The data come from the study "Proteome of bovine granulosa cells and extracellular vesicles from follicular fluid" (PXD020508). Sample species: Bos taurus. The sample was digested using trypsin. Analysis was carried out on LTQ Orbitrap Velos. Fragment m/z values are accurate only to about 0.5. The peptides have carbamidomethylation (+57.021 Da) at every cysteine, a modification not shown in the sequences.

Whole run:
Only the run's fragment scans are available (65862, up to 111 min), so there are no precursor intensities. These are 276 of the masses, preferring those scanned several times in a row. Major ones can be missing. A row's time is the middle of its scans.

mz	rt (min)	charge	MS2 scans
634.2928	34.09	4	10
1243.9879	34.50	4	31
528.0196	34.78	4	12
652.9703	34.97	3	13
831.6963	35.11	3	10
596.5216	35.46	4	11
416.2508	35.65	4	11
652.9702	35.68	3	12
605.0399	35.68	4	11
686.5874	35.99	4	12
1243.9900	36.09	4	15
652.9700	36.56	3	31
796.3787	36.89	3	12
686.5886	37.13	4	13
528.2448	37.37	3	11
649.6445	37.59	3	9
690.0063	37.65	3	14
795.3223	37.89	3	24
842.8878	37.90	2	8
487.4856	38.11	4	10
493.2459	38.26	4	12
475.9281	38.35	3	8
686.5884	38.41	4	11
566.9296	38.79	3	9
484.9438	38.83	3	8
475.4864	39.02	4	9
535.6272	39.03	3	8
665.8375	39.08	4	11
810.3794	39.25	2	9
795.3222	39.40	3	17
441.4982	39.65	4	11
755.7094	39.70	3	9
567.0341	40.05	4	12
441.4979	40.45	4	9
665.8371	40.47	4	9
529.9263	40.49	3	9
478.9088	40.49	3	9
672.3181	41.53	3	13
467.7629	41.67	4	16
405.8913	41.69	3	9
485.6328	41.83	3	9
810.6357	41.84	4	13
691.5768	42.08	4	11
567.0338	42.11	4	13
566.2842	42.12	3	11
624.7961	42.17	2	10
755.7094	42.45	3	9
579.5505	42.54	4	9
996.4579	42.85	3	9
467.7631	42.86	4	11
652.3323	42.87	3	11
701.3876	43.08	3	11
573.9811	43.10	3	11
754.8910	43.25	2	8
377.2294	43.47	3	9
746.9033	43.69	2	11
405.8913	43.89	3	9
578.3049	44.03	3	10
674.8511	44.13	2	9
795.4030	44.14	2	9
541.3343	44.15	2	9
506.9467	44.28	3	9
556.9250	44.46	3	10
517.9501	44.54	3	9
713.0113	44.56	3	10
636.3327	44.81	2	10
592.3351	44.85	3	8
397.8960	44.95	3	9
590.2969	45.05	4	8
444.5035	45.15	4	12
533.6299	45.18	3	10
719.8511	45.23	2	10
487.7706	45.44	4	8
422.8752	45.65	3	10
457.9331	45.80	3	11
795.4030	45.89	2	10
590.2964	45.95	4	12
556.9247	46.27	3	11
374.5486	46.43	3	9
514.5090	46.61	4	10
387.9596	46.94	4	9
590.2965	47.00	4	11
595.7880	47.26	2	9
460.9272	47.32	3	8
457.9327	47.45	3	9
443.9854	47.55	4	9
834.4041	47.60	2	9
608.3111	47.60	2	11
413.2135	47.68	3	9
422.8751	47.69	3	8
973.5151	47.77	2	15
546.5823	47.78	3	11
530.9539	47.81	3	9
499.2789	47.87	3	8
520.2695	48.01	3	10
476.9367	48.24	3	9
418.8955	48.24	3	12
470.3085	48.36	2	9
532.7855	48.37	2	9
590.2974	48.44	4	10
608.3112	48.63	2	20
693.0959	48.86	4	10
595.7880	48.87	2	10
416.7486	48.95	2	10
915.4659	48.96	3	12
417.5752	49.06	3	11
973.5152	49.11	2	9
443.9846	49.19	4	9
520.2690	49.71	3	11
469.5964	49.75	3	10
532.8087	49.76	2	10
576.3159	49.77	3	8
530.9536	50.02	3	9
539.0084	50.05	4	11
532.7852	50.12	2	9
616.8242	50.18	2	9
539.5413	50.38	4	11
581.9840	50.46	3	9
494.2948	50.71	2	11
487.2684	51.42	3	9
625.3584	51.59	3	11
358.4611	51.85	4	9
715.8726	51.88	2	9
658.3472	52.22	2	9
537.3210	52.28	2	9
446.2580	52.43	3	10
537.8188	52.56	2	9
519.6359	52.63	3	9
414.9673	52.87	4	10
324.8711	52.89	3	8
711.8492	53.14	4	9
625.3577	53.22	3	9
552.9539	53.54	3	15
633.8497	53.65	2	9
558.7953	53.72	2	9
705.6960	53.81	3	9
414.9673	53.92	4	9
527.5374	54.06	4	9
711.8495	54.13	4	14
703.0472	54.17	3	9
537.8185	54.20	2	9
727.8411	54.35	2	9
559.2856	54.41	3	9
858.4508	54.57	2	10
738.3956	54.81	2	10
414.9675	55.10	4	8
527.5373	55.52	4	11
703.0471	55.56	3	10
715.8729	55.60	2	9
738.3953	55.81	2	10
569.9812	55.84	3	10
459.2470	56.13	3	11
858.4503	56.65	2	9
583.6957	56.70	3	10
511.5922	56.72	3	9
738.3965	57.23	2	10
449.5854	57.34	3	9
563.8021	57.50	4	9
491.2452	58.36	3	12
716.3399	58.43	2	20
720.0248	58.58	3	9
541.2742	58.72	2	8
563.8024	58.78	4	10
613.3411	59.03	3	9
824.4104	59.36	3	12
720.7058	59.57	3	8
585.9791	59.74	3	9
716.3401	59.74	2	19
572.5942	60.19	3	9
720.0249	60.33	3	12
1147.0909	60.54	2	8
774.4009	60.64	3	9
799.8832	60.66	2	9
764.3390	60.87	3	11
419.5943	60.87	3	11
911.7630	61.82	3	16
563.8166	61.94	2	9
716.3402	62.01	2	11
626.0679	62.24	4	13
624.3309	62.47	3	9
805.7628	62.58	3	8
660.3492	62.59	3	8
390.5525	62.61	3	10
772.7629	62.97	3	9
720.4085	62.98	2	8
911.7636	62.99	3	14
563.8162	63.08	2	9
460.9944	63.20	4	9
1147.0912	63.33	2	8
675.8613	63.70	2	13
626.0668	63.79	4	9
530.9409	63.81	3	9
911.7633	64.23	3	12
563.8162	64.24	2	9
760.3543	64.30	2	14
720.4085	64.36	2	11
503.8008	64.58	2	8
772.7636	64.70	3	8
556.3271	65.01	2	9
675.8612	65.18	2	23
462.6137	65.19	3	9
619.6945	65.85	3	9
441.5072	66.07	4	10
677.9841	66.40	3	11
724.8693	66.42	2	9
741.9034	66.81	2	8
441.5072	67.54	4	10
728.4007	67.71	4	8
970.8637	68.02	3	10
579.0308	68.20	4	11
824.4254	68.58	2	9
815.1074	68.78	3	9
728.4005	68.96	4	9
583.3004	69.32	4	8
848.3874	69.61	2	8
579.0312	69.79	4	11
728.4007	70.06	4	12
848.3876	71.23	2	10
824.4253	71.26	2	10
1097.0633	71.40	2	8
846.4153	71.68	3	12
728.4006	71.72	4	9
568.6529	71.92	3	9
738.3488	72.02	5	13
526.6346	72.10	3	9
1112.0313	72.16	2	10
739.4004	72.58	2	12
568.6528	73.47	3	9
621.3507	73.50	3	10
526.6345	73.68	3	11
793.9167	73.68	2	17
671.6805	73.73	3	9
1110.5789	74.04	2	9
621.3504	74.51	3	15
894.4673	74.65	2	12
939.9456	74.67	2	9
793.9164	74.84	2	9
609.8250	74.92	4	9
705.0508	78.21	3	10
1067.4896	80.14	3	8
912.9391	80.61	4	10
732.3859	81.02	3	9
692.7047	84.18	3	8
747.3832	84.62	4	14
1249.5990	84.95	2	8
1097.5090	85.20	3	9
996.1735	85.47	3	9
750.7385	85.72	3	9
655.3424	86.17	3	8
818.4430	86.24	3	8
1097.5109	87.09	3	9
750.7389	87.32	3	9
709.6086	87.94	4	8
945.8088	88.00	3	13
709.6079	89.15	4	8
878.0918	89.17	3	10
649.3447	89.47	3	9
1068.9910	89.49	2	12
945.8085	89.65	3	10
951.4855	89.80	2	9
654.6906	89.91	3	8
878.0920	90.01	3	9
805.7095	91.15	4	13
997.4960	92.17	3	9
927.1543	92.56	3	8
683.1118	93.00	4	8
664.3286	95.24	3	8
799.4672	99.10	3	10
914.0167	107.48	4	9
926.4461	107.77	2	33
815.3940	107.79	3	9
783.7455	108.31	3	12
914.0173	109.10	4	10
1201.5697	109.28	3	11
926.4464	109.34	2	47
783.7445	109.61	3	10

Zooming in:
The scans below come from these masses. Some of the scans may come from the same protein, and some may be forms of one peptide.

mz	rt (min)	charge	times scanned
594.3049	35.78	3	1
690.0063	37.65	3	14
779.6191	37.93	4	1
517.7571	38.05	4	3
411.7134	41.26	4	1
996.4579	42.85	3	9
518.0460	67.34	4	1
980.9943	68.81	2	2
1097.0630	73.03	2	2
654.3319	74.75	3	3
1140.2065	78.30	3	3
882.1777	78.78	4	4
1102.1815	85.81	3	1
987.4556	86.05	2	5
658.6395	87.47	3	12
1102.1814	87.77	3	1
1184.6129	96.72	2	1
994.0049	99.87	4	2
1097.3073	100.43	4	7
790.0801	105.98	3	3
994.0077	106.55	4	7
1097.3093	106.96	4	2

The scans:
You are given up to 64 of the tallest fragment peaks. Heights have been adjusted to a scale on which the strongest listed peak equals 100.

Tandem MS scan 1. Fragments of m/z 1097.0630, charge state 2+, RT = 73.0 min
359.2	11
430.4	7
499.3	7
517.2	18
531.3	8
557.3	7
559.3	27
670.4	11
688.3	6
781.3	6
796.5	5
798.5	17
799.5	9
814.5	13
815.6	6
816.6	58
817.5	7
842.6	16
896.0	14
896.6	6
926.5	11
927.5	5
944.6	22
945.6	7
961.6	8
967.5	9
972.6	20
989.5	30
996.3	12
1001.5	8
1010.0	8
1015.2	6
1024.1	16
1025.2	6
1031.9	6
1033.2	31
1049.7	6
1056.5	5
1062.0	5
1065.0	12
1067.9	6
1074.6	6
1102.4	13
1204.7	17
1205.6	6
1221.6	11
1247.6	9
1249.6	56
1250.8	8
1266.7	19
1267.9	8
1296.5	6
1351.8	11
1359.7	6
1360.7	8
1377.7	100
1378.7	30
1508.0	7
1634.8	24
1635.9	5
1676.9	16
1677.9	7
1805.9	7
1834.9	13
Rank 1: RSDAEPSVFLFKPSDEQLK
Match probability: 99%
Annotated peaks:
b12: 1377.7
y7: 816.6
b11: 1249.6
b12 M+1: 1378.7
b9: 989.5
b5: 559.3
y14: 1634.8
y8: 944.6
y4: 517.2
y10: 1204.7
y7-18: 798.5
b15: 1676.9
b18^2: 1024.1
b8: 842.6
a8: 814.5
y16: 1834.9
y8-18: 926.5
y11: 1351.8
b3: 359.2
a11: 1221.6
b17^2: 967.5
y7-18 M+1: 799.5
y18-18^2: 1010.0
a5: 531.3
b11 M+1: 1250.8
a9: 961.6
b12-17: 1360.7
y7 M+1: 817.5
y8 M+1: 945.6
b4: 430.4
b16: 1805.9
y4-18: 499.3
b15 M+1: 1677.9
y10 M+1: 1205.6
b12-18: 1359.7
y14 M+1: 1635.9

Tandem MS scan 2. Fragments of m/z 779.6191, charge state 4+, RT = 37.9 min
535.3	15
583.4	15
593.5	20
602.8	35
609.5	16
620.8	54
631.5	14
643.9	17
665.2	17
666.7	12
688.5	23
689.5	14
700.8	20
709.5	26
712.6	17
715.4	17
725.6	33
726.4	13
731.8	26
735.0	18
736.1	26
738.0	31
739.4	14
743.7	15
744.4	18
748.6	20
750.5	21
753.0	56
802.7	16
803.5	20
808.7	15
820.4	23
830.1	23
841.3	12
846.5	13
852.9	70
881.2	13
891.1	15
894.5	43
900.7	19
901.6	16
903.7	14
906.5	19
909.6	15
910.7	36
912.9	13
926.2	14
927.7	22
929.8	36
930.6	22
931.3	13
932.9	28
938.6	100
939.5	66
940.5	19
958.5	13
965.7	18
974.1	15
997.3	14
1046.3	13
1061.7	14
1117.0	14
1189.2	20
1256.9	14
Rank 1: KSSPPGNAGSDGNAGNTEEQPSLYEKAPQGK
Match probability: 90%
Annotated peaks:
y17^2 or y28^3: 938.6
y15^2: 852.9
b14^2: 620.8
y13^2: 738.0
y23^2: 1189.2
y11^2: 609.5
y18^2: 974.1
y21^2: 1117.0

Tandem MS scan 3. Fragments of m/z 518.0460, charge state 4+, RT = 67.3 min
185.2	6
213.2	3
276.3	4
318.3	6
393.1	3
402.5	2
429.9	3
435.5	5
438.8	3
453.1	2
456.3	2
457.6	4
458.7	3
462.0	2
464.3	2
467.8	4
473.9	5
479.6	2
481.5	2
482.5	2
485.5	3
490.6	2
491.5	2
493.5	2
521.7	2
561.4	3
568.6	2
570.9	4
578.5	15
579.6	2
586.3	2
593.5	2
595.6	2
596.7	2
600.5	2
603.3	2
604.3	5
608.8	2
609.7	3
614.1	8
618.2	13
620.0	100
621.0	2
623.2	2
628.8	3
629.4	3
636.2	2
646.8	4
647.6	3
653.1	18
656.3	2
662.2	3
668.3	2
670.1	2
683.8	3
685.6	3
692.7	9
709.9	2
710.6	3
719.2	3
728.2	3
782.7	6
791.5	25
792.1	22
Rank 1: LVFKPDLTLEEVQAKNPK
Match probability: 99%
Annotated peaks:
y16^3 or y11-18^2: 620.0
y14^2: 791.5
y17^3: 653.1
y10^2: 578.5
b12^2: 692.7
a2: 185.2
b2: 213.2

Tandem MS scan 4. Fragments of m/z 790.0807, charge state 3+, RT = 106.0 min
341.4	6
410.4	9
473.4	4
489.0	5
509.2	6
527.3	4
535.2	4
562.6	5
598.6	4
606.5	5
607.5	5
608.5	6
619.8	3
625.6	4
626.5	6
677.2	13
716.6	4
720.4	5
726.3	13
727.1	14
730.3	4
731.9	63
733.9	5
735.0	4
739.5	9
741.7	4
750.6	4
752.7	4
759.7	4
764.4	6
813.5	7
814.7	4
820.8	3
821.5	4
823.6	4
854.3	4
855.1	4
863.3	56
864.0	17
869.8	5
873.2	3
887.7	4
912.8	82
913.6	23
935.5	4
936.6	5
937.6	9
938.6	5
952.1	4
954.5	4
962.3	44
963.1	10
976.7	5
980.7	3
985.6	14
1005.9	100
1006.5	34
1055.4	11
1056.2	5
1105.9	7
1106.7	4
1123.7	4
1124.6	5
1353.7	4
Rank 1: TGTVSVVCLVNDFYPKDINVK
Match probability: 99%
Annotated peaks:
y17^2: 1005.9
y15^2: 912.8
y14^2: 863.3
y16^2: 962.3
y12^2: 726.3
y11^2: 677.2
y18^2: 1055.4
y7: 813.5
y8: 976.7
y7 M+1: 814.7
b6-18: 527.3
y6: 716.6
y9: 1123.7
y4: 473.4
y10^2: 619.8

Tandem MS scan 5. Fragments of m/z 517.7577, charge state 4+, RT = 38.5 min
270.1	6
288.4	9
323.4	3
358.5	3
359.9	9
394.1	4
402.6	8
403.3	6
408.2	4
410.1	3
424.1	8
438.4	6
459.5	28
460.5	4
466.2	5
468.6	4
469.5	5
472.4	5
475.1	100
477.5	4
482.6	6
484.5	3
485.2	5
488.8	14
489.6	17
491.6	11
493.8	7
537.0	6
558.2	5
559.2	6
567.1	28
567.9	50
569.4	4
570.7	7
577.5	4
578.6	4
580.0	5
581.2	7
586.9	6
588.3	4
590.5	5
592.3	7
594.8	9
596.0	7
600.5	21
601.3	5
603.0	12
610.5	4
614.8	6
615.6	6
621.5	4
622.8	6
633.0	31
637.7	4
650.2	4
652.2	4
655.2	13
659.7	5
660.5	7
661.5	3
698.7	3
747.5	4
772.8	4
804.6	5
Rank 1: DGPVRPQNAEEEKAGSDLR
Match probability: 99%
Annotated peaks:
y17^3: 633.0
b9-18^2: 459.5
y6-18 or y16^3: 600.5
y11^2: 603.0
y2: 288.4
y3: 403.3
b3: 270.1

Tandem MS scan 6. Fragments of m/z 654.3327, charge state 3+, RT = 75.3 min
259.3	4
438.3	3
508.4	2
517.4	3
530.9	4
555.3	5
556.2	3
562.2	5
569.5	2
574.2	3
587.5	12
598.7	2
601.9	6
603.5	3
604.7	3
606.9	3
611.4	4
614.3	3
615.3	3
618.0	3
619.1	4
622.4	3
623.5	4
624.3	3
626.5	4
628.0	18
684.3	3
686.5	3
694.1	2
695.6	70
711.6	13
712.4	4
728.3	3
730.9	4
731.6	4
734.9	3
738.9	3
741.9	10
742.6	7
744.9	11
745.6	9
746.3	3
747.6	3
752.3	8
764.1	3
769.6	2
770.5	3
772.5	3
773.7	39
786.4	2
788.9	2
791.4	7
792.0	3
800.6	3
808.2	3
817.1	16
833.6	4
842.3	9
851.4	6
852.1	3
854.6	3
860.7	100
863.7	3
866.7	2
Rank 1: QLSSGVSEIQQTADRWR
Match probability: 99%
Annotated peaks:
y15^2: 860.7
y11^2: 695.6
y13^2: 773.7
y14^2: 817.1
y9^2: 587.5
y12^2: 744.9
y3: 517.4

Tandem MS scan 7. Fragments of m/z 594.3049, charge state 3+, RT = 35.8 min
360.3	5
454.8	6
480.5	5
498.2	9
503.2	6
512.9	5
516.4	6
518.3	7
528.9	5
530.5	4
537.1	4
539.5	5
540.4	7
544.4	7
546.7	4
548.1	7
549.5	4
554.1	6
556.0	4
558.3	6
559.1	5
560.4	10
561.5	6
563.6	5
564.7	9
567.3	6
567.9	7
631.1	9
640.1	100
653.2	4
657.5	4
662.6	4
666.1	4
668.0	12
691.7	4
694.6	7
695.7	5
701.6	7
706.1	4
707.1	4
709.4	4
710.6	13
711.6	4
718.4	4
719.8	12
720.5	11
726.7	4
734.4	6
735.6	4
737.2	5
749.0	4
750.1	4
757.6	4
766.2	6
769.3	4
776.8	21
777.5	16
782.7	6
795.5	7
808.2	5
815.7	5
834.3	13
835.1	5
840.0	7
Rank 1: LDNCPSVSPHLKGQTK
Match probability: 99%
Annotated peaks:
y12^2: 640.1
y14^2: 776.8
y15^2: 834.3
y13^2: 719.8
y9^2: 498.2
y12-18^2: 631.1
b4: 503.2

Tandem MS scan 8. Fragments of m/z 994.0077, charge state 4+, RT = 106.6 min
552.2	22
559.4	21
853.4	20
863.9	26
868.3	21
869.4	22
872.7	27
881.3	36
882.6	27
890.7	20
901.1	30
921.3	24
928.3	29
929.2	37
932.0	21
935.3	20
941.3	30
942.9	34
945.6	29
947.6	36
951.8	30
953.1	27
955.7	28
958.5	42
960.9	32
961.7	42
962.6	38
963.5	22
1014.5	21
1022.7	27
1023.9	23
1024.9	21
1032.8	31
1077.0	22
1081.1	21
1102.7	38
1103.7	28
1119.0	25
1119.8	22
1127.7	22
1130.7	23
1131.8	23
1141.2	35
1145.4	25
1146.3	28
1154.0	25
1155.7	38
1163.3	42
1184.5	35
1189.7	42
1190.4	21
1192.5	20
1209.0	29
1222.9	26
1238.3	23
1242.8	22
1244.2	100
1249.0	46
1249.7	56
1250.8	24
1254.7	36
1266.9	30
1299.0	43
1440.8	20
Rank 1: RSDAEPSVFLFKPSDEQLKTGTVSVVCLVNDFYPK
Match probability: 90%
Annotated peaks:
y33^3 or b33^3: 1244.2
b11: 1249.7
y23^2: 1299.0
b32^3: 1189.7
y9: 1155.7
b10: 1102.7
y10: 1254.7
b10 M+1: 1103.7
y7: 882.6
b11 M+1: 1250.8
b10^2: 552.2
b5: 559.4
y12: 1440.8

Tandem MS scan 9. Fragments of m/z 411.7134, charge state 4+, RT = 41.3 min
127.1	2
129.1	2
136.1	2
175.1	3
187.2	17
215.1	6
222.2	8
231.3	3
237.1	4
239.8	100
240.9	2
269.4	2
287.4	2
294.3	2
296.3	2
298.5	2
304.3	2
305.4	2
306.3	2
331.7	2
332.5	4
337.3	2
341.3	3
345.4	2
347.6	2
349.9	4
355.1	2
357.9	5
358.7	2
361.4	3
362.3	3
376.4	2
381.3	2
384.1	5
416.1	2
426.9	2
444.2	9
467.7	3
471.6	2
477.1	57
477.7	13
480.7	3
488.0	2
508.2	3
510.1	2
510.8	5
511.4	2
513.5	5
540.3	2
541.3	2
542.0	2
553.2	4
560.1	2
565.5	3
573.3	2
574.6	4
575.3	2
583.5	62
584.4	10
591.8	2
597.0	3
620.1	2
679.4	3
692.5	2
Rank 1: GEFHHIAMFLVQSK
Match probability: 95%
Annotated peaks:
b10-18^2: 583.5
b2: 187.2
y4-17: 444.2
y5: 574.6

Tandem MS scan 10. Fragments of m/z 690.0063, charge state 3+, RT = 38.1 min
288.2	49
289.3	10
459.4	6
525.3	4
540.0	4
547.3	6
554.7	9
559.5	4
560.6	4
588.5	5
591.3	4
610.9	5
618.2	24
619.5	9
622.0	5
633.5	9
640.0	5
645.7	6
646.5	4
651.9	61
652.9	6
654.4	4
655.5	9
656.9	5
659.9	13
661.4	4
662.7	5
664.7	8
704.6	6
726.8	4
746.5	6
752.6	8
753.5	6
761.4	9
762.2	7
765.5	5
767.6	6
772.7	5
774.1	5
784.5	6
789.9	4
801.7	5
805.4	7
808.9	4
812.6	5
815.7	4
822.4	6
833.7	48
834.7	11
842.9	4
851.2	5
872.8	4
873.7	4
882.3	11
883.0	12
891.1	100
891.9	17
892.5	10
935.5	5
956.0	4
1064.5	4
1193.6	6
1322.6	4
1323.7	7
Rank 1: DGPVRPQNAEEEKAGSDLR
Match probability: 99%
Annotated peaks:
b17^2: 891.1
y18^3: 651.9
y2: 288.2
b16^2: 833.7
y6: 618.2
y12^2: 659.9
b17-18^2 or b17-17^2: 882.3
b14^2: 761.4
b14-18^2: 752.6
y7: 746.5
y5: 547.3
b11: 1193.6
b9: 935.5
b10: 1064.5
b12: 1322.6
b5: 525.3
b15^2: 789.9

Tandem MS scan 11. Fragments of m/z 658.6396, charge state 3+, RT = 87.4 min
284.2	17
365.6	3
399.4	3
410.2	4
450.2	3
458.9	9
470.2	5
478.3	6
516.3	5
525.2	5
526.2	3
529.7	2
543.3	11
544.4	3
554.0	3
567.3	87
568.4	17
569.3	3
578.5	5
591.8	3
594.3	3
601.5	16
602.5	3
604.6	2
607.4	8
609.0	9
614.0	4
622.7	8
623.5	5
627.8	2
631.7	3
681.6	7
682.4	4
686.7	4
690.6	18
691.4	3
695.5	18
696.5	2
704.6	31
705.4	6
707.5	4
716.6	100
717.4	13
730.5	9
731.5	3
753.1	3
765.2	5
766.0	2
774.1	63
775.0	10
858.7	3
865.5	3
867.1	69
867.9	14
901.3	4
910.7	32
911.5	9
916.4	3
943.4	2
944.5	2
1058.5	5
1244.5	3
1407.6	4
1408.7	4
Rank 1: GPSWDPFRDWYPAHSR
Match probability: 99%
Annotated peaks:
y11^2: 716.6
y5: 567.3
y13^2: 867.1
y12^2: 774.1
y14^2: 910.7
b11^2: 704.6
b11-18^2: 695.5
y5^2: 284.2
y5 M+1: 568.4
y14-18^3: 601.5
b5: 543.3
y6: 730.5
y7^2: 458.9
y14^3: 607.4
b9: 1058.5
b5-18: 525.2
y4: 470.2
b4-18: 410.2
b11: 1407.6
y9^2: 594.3
y3: 399.4
b5 M+1: 544.4
b10: 1244.5
b12^2: 753.1
y7: 916.4
y6 M+1: 731.5
b8: 943.4
b9^2: 529.7

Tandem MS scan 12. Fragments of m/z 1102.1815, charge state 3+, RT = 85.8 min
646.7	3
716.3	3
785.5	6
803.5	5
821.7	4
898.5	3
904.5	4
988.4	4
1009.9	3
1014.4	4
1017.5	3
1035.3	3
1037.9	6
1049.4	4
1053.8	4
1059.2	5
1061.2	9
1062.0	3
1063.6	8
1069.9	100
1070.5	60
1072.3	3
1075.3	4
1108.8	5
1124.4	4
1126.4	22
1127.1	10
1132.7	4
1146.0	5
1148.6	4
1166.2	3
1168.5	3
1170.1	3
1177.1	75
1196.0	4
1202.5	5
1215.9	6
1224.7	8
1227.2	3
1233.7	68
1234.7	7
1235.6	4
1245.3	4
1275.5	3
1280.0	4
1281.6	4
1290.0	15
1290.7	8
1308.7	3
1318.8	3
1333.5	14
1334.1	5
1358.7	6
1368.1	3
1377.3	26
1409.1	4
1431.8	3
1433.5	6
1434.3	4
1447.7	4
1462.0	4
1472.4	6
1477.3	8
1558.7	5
Rank 1: STYSLSSILTLPSSEYQSHDAYTCE[Methyl]VSHK
Match probability: 65%
Competing matches: STYSLSSILTLPSSEYQSHDAYTCEVSHK[Methyl], 5%; STYSLSSILTLPSSEYQSHD[Methyl]AYTCEVSHK, 5%
Annotated peaks, assuming the first:
y18^2: 1069.9
y20^2: 1177.1
y21^2: 1233.7
y24^2: 1377.3
y19^2: 1126.4
y22^2: 1290.0
y23^2: 1333.5
y18-18^2: 1061.2
y26^2: 1477.3
y12: 1447.7
b11-18: 1148.6

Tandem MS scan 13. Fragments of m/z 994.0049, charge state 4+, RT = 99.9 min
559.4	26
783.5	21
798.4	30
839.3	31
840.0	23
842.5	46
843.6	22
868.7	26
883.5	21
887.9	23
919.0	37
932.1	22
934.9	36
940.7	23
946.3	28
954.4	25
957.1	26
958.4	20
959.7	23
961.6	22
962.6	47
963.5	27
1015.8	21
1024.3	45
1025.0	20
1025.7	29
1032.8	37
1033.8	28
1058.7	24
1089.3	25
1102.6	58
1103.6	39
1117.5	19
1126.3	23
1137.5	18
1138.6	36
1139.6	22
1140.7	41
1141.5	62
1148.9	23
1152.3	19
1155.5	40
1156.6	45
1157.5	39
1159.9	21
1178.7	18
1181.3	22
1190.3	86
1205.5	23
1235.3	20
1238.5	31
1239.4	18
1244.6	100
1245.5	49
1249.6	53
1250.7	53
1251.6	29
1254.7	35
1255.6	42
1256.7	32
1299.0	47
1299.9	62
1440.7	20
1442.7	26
Same precursor as scan 8, but 7 min earlier. Recurring here: that scan's b5, b10, b11, y9, y10, y12 and y23^2.
Rank 1: RSDAEPSVFLFKPSDEQLKTGTVSVVCLVNDFYPK
Match probability: 90%
Annotated peaks:
b10: 1102.6
b11: 1249.6
b11 M+1: 1250.7
y23^2: 1299.0
b8: 842.5
b18^2: 1024.3
y9: 1155.5
b10 M+1: 1103.6
b20^2: 1138.6
y10: 1254.7
b5: 559.4
b8 M+1: 843.6
y12: 1440.7

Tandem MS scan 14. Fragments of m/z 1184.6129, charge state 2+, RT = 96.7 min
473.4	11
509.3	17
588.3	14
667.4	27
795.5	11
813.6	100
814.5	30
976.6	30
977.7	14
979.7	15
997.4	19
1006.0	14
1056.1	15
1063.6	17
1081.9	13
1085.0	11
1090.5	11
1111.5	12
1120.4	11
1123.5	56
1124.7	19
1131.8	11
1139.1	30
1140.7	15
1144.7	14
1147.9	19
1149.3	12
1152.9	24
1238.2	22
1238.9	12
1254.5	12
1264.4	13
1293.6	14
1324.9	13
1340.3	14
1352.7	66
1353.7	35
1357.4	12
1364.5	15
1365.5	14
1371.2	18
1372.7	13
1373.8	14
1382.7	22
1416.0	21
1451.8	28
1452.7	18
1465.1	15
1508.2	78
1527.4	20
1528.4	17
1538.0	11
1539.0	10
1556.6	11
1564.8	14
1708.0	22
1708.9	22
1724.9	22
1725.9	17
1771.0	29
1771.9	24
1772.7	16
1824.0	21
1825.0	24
The same neutral mass as scan 4, at another charge, but 9 min earlier. Shared peaks include scan 4's y4, y7, y8 and y9.
Rank 1: TGTVSVVCLVNDFYPKDINVK
Match probability: 99%
Annotated peaks:
y7: 813.6
y11: 1352.7
y9: 1123.5
y11 M+1: 1353.7
y8: 976.6
y7 M+1: 814.5
y12: 1451.8
y15 M+1: 1825.0
y14: 1724.9
y15: 1824.0
y12 M+1: 1452.7
y14 M+1: 1725.9
y13: 1564.8
y5: 588.3
y8 M+1: 977.7
y10: 1238.9
y4: 473.4
y7-18: 795.5

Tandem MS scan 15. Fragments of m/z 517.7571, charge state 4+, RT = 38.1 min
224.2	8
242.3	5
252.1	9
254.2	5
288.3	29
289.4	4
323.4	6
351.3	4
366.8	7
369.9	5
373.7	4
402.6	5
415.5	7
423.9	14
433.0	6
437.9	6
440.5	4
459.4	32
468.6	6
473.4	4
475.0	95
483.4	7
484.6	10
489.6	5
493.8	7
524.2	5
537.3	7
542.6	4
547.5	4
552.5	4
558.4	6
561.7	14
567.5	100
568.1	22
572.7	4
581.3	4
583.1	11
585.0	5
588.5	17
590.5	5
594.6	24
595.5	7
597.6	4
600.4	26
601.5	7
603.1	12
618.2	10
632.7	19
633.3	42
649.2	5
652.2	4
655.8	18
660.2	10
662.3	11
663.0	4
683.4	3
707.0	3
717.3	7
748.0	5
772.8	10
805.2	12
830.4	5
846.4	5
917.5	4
Same neutral mass as scan 10, at another charge and at about the same time. Shared peaks include that scan's y2, y6 and y12^2.
Rank 1: DGPVRPQNAEEEKAGSDLR
Match probability: 99%
Annotated peaks:
y10^2: 567.5
b9-18^2: 459.4
y2: 288.3
y16^3 or y6-18: 600.4
b11-18^2 or b17-18^3: 588.5
y11^2: 603.1
b12^2: 662.3
b13^3: 484.6
y6: 618.2
y14^2: 772.8
y12^2: 660.2
b3-18: 252.1
b8-18: 846.4

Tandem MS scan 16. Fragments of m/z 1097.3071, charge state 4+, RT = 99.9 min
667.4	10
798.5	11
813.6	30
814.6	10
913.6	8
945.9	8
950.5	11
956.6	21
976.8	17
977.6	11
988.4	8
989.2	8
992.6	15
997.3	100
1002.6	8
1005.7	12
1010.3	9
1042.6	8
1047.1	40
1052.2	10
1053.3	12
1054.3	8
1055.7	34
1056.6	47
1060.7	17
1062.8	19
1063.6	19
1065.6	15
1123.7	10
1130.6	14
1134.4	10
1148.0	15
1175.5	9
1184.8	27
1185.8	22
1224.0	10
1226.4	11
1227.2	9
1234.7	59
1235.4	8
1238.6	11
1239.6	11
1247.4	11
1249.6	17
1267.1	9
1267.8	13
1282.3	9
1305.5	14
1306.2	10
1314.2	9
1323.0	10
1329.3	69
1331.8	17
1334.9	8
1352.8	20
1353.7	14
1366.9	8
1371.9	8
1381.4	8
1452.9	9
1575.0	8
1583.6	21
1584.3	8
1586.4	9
Compared with scan 4, this peptide measures about 2017.98 Da heavier. Shared peaks include that scan's y7, y8, y9 and y17^2.
Rank 1: SDAEPSVFLFKPSDEQLKTGTVSVVCLVNDFYPKDINVK
Match probability: 99%
Annotated peaks:
y32^3: 1234.7
y7: 813.6
y21^2: 1184.8
y28^2: 1583.6
y11: 1352.8
y8: 976.8
b19^2: 1060.7
b25^2: 1331.8
y30^3: 1148.0
y23^2 or b35^3: 1305.5
y11 M+1: 1353.7
y17^2: 1005.7
y10: 1238.6
y9: 1123.7
y7 M+1: 814.6
y20^2: 1134.4
b18^2: 1010.3
b24^2: 1282.3
y36^3: 1371.9
y24^3: 913.6

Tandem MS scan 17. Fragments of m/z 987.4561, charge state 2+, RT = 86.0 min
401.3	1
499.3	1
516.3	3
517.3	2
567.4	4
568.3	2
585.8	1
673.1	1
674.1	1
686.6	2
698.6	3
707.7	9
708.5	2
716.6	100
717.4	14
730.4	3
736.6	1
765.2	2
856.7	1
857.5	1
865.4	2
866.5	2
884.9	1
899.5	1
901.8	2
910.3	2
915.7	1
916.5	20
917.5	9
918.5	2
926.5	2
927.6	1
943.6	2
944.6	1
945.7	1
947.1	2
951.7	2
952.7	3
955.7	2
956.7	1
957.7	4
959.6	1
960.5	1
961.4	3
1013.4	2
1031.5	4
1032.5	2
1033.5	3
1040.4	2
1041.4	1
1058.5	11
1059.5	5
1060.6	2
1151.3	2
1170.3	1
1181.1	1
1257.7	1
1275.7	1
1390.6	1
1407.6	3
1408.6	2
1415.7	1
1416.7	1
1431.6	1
Same neutral mass as scan 11, at another charge. Recurring here: scan 11's b9, b11, y5, y6, y7 and y11^2.
Rank 1: GPSWDPFRDWYPAHSR
Match probability: 99%
Annotated peaks:
y11^2: 716.6
y7: 916.5
b9: 1058.5
y11-18^2: 707.7
y7 M+1: 917.5
b9 M+1: 1059.5
y5: 567.4
y8: 1031.5
y8^2: 516.3
y6: 730.4
b11: 1407.6
y8 M+1: 1032.5
b11 M+1: 1408.6
y5 M+1: 568.3

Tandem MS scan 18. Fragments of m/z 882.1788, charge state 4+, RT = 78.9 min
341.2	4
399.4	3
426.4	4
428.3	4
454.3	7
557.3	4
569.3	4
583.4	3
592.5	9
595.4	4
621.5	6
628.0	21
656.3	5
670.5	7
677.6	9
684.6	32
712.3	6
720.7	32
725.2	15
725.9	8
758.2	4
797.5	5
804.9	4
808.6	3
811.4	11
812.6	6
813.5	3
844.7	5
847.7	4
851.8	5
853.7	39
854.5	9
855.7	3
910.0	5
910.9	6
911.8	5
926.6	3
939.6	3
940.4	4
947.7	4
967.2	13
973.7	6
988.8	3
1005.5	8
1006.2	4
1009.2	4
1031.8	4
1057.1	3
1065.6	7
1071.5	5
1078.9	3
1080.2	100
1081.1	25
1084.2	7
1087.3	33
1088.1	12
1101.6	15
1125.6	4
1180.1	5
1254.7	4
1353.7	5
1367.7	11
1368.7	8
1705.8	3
Rank 1: M[Oxidation]AGRPLPGGGGVCAAAYPNTSAGFPPHLQAGAM[Oxidation]RR
Match probability: 85%
Annotated peaks:
b9: 853.7
b16^2: 720.7
b15^2: 684.6
y6: 677.6
b9 M+1: 854.5
b23^2: 1065.6
a11: 939.6

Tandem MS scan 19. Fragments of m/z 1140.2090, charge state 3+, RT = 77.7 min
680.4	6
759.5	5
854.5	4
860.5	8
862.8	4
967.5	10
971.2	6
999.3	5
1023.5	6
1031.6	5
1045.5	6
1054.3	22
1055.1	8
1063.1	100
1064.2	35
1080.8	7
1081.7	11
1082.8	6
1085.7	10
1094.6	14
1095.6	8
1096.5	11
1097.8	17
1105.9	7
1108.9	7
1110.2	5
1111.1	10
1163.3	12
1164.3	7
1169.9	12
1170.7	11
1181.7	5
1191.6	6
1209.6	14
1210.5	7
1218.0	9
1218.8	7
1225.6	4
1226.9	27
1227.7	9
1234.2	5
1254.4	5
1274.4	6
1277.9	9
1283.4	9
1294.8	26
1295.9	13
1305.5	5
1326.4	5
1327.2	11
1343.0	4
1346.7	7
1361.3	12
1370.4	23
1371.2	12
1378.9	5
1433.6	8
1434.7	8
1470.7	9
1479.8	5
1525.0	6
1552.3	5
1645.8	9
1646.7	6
Rank 1: KSTYSLSSILTLPSSEYQSHDAYTCEVSHK
Match probability: 99%
Annotated peaks:
y18^2: 1063.1
y21^2: 1226.9
b12: 1294.8
y24^2: 1370.4
y29^3: 1097.8
y10: 1209.6
y9: 1094.6
b12 M+1: 1295.9
y24-18^2: 1361.3
y20^2: 1169.9
b21^2: 1163.3
b9: 967.5
b12-17: 1277.9
y22^2: 1283.4
y29^2: 1645.8
y7: 860.5
y12 M+1: 1434.7
y12: 1433.6
y9 M+1: 1095.6
y10 M+1: 1210.5
b10: 1080.8
y11: 1346.7
y8: 1023.5
y10-18: 1191.6
y16^2: 971.2
b27^2: 1525.0
b6: 680.4
b11: 1181.7
y6: 759.5
b8: 854.5

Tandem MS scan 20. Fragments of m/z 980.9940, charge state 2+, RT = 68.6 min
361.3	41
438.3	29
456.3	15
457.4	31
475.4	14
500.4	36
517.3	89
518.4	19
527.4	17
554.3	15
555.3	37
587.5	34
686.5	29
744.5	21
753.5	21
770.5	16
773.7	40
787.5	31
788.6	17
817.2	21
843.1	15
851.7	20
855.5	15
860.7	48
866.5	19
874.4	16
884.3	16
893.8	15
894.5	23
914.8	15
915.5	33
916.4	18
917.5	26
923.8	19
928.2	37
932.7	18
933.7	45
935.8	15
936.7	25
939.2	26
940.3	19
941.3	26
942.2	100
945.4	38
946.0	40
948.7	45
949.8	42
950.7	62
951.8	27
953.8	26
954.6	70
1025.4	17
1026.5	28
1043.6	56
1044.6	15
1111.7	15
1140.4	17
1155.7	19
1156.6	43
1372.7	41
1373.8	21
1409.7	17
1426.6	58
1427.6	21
Same neutral mass as scan 6, in a different charge state, but 7 min earlier. The peaks in common include scan 6's y3, y9^2, y13^2, y14^2 and y15^2.
Rank 1: QLSSGVSEIQQTADRWR
Match probability: 99%
Annotated peaks:
y3: 517.3
b14-18: 1426.6
y15^2: 860.7
y2: 361.3
y13^2: 773.7
b6-17: 555.3
y9^2: 587.5
y14^2: 817.2
y3 M+1: 518.4
y9-18: 1155.7
y7: 932.7
b11-17: 1140.4
b8-18: 770.5
b6-18: 554.3
b5-17: 456.3

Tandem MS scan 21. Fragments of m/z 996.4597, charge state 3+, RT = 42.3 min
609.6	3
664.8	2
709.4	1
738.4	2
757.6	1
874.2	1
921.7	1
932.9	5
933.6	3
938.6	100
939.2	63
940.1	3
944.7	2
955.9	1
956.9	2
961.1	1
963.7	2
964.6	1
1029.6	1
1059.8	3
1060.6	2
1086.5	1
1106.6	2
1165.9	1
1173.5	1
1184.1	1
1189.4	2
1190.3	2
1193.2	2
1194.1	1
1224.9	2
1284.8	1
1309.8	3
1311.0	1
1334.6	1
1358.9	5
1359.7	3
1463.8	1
Rank 1: SSPPGNAGSDGNAGNTEEQPSLYEKAPQGK
Match probability: 90%
Annotated peaks:
y17^2 or y28^3: 938.6
y27^2: 1358.9
y20^2: 1059.8
y11^2: 609.6
y24^2: 1224.9

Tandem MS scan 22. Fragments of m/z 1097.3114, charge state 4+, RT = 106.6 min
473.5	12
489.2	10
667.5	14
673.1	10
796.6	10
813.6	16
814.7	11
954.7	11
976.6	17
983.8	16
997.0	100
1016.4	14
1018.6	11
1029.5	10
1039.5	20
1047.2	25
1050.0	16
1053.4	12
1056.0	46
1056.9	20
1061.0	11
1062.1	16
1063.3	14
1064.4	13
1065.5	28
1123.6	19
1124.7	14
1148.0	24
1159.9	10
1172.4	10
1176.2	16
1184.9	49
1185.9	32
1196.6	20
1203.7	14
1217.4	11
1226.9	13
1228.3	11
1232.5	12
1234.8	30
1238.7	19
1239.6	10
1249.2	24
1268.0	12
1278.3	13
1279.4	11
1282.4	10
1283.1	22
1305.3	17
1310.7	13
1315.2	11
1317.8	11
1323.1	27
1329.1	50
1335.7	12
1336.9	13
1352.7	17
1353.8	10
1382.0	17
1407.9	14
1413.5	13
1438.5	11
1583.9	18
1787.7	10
Same precursor as scan 16, but 7 min later. The peaks in common include scan 16's b24^2, y7, y8, y9, y10, y11 and y21^2.
Rank 1: SDAEPSVFLFKPSDEQLKTGTVSVVCLVNDFYPKDINVK
Match probability: 90%
Annotated peaks:
y35^3: 1329.1
y21^2: 1184.9
y28^3: 1056.0
y10: 1238.7
y9: 1123.6
y8: 976.6
y11: 1352.7
y23^2: 1305.3
y7: 813.6
y9 M+1: 1124.7
b23^2: 1232.5
y7 M+1: 814.7
b24^2: 1282.4
b32^2: 1787.7
y11 M+1: 1353.8
y10 M+1: 1239.6

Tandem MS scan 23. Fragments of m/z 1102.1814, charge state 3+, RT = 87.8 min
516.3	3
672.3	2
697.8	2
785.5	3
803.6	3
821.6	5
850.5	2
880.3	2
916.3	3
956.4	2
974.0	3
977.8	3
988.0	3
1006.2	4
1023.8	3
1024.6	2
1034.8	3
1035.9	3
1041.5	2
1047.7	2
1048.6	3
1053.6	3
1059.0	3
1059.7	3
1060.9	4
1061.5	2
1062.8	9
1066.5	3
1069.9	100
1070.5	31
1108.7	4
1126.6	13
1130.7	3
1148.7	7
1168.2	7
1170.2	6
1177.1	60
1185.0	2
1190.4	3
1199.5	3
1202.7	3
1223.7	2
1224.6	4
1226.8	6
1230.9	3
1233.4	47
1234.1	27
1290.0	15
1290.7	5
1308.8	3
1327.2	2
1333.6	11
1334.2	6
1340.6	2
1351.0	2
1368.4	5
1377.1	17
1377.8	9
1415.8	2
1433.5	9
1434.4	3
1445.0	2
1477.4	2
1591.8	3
Rank 1: STYSLSSILTLPSSEYQSHDAYTCE[Methyl]VSHK
Match probability: 20%
Competing matches: STYSLSSILTLPSSEYQSHD[Methyl]AYTCEVSHK, 5%
Annotated peaks, assuming the first:
y18^2: 1069.9
y20^2: 1177.1
y21^2: 1233.4
y24^2: 1377.1
y22^2: 1290.0
y19^2: 1126.6
y23^2: 1333.6
y25^2: 1433.5
b11-18: 1148.7
y9: 1108.7
b10: 1053.6
y10: 1223.7
b19^2: 1041.5
y26^2: 1477.4

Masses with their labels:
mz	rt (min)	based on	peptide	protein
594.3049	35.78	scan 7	LDNCPSVSPHLKGQTK	B4GALT4
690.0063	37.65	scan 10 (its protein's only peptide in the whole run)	DGPVRPQNAEEEKAGSDLR	SLC39A7 (rests on one peptide)
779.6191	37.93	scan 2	KSSPPGNAGSDGNAGNTEEQPSLYEKAPQGK	TMEM35A
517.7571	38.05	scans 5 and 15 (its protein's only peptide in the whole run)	DGPVRPQNAEEEKAGSDLR	SLC39A7 (rests on one peptide)
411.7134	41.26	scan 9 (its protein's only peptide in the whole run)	GEFHHIAMFLVQSK	DPP10 (rests on one peptide)
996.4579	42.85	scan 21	SSPPGNAGSDGNAGNTEEQPSLYEKAPQGK	TMEM35A
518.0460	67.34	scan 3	LVFKPDLTLEEVQAKNPK	B4GALT4
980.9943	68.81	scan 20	QLSSGVSEIQQTADRWR	HSPB1
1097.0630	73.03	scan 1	RSDAEPSVFLFKPSDEQLK	IGK
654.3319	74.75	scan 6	QLSSGVSEIQQTADRWR	HSPB1
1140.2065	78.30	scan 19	KSTYSLSSILTLPSSEYQSHDAYTCEVSHK	IGK
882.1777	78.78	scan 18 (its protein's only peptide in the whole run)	M[Oxidation]AGRPLPGGGGVCAAAYPNTSAGFPPHLQAGAM[Oxidation]RR	TMEM42 (rests on one peptide)
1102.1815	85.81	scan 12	STYSLSSILTLPSSEYQSHDAYTCE[Methyl]VSHK (uncertain)	IGK, if the peptide is right
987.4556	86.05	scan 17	GPSWDPFRDWYPAHSR	HSPB1
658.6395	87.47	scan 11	GPSWDPFRDWYPAHSR	HSPB1
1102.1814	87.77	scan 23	STYSLSSILTLPSSEYQSHDAYTCE[Methyl]VSHK (only a guess)	IGK, if the peptide is right
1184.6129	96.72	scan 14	TGTVSVVCLVNDFYPKDINVK	IGK
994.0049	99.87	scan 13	RSDAEPSVFLFKPSDEQLKTGTVSVVCLVNDFYPK	IGK
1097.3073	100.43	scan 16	SDAEPSVFLFKPSDEQLKTGTVSVVCLVNDFYPKDINVK	IGK
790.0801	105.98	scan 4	TGTVSVVCLVNDFYPKDINVK	IGK
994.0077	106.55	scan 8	RSDAEPSVFLFKPSDEQLKTGTVSVVCLVNDFYPK	IGK
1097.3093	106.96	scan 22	SDAEPSVFLFKPSDEQLKTGTVSVVCLVNDFYPKDINVK	IGK

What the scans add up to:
- Scans 1, 4, 8, 13, 14, 16, 19 and 22: 5 peptides of IGK protein (IGK, Q05B55). These scans cover residues 133-172 and 196-225 of its 240 residues. Scans 12 and 23 may belong here too.
- Scans 2 and 21: 2 peptides of Novel acetylcholine receptor chaperone (TMEM35A, Q5E9T5). These scans cover residues 143-173 of its 177 residues.
- Scans 3 and 7: 2 peptides of Beta-1,4-galactosyltransferase (B4GALT4, F6RH18). These scans cover residues 74-107 of its 344 residues.
- Scans 6, 11, 17 and 20: 2 peptides of Heat shock protein beta-1 (HSPB1, Q3T149). These scans cover residues 13-28 and 76-92 of its 201 residues.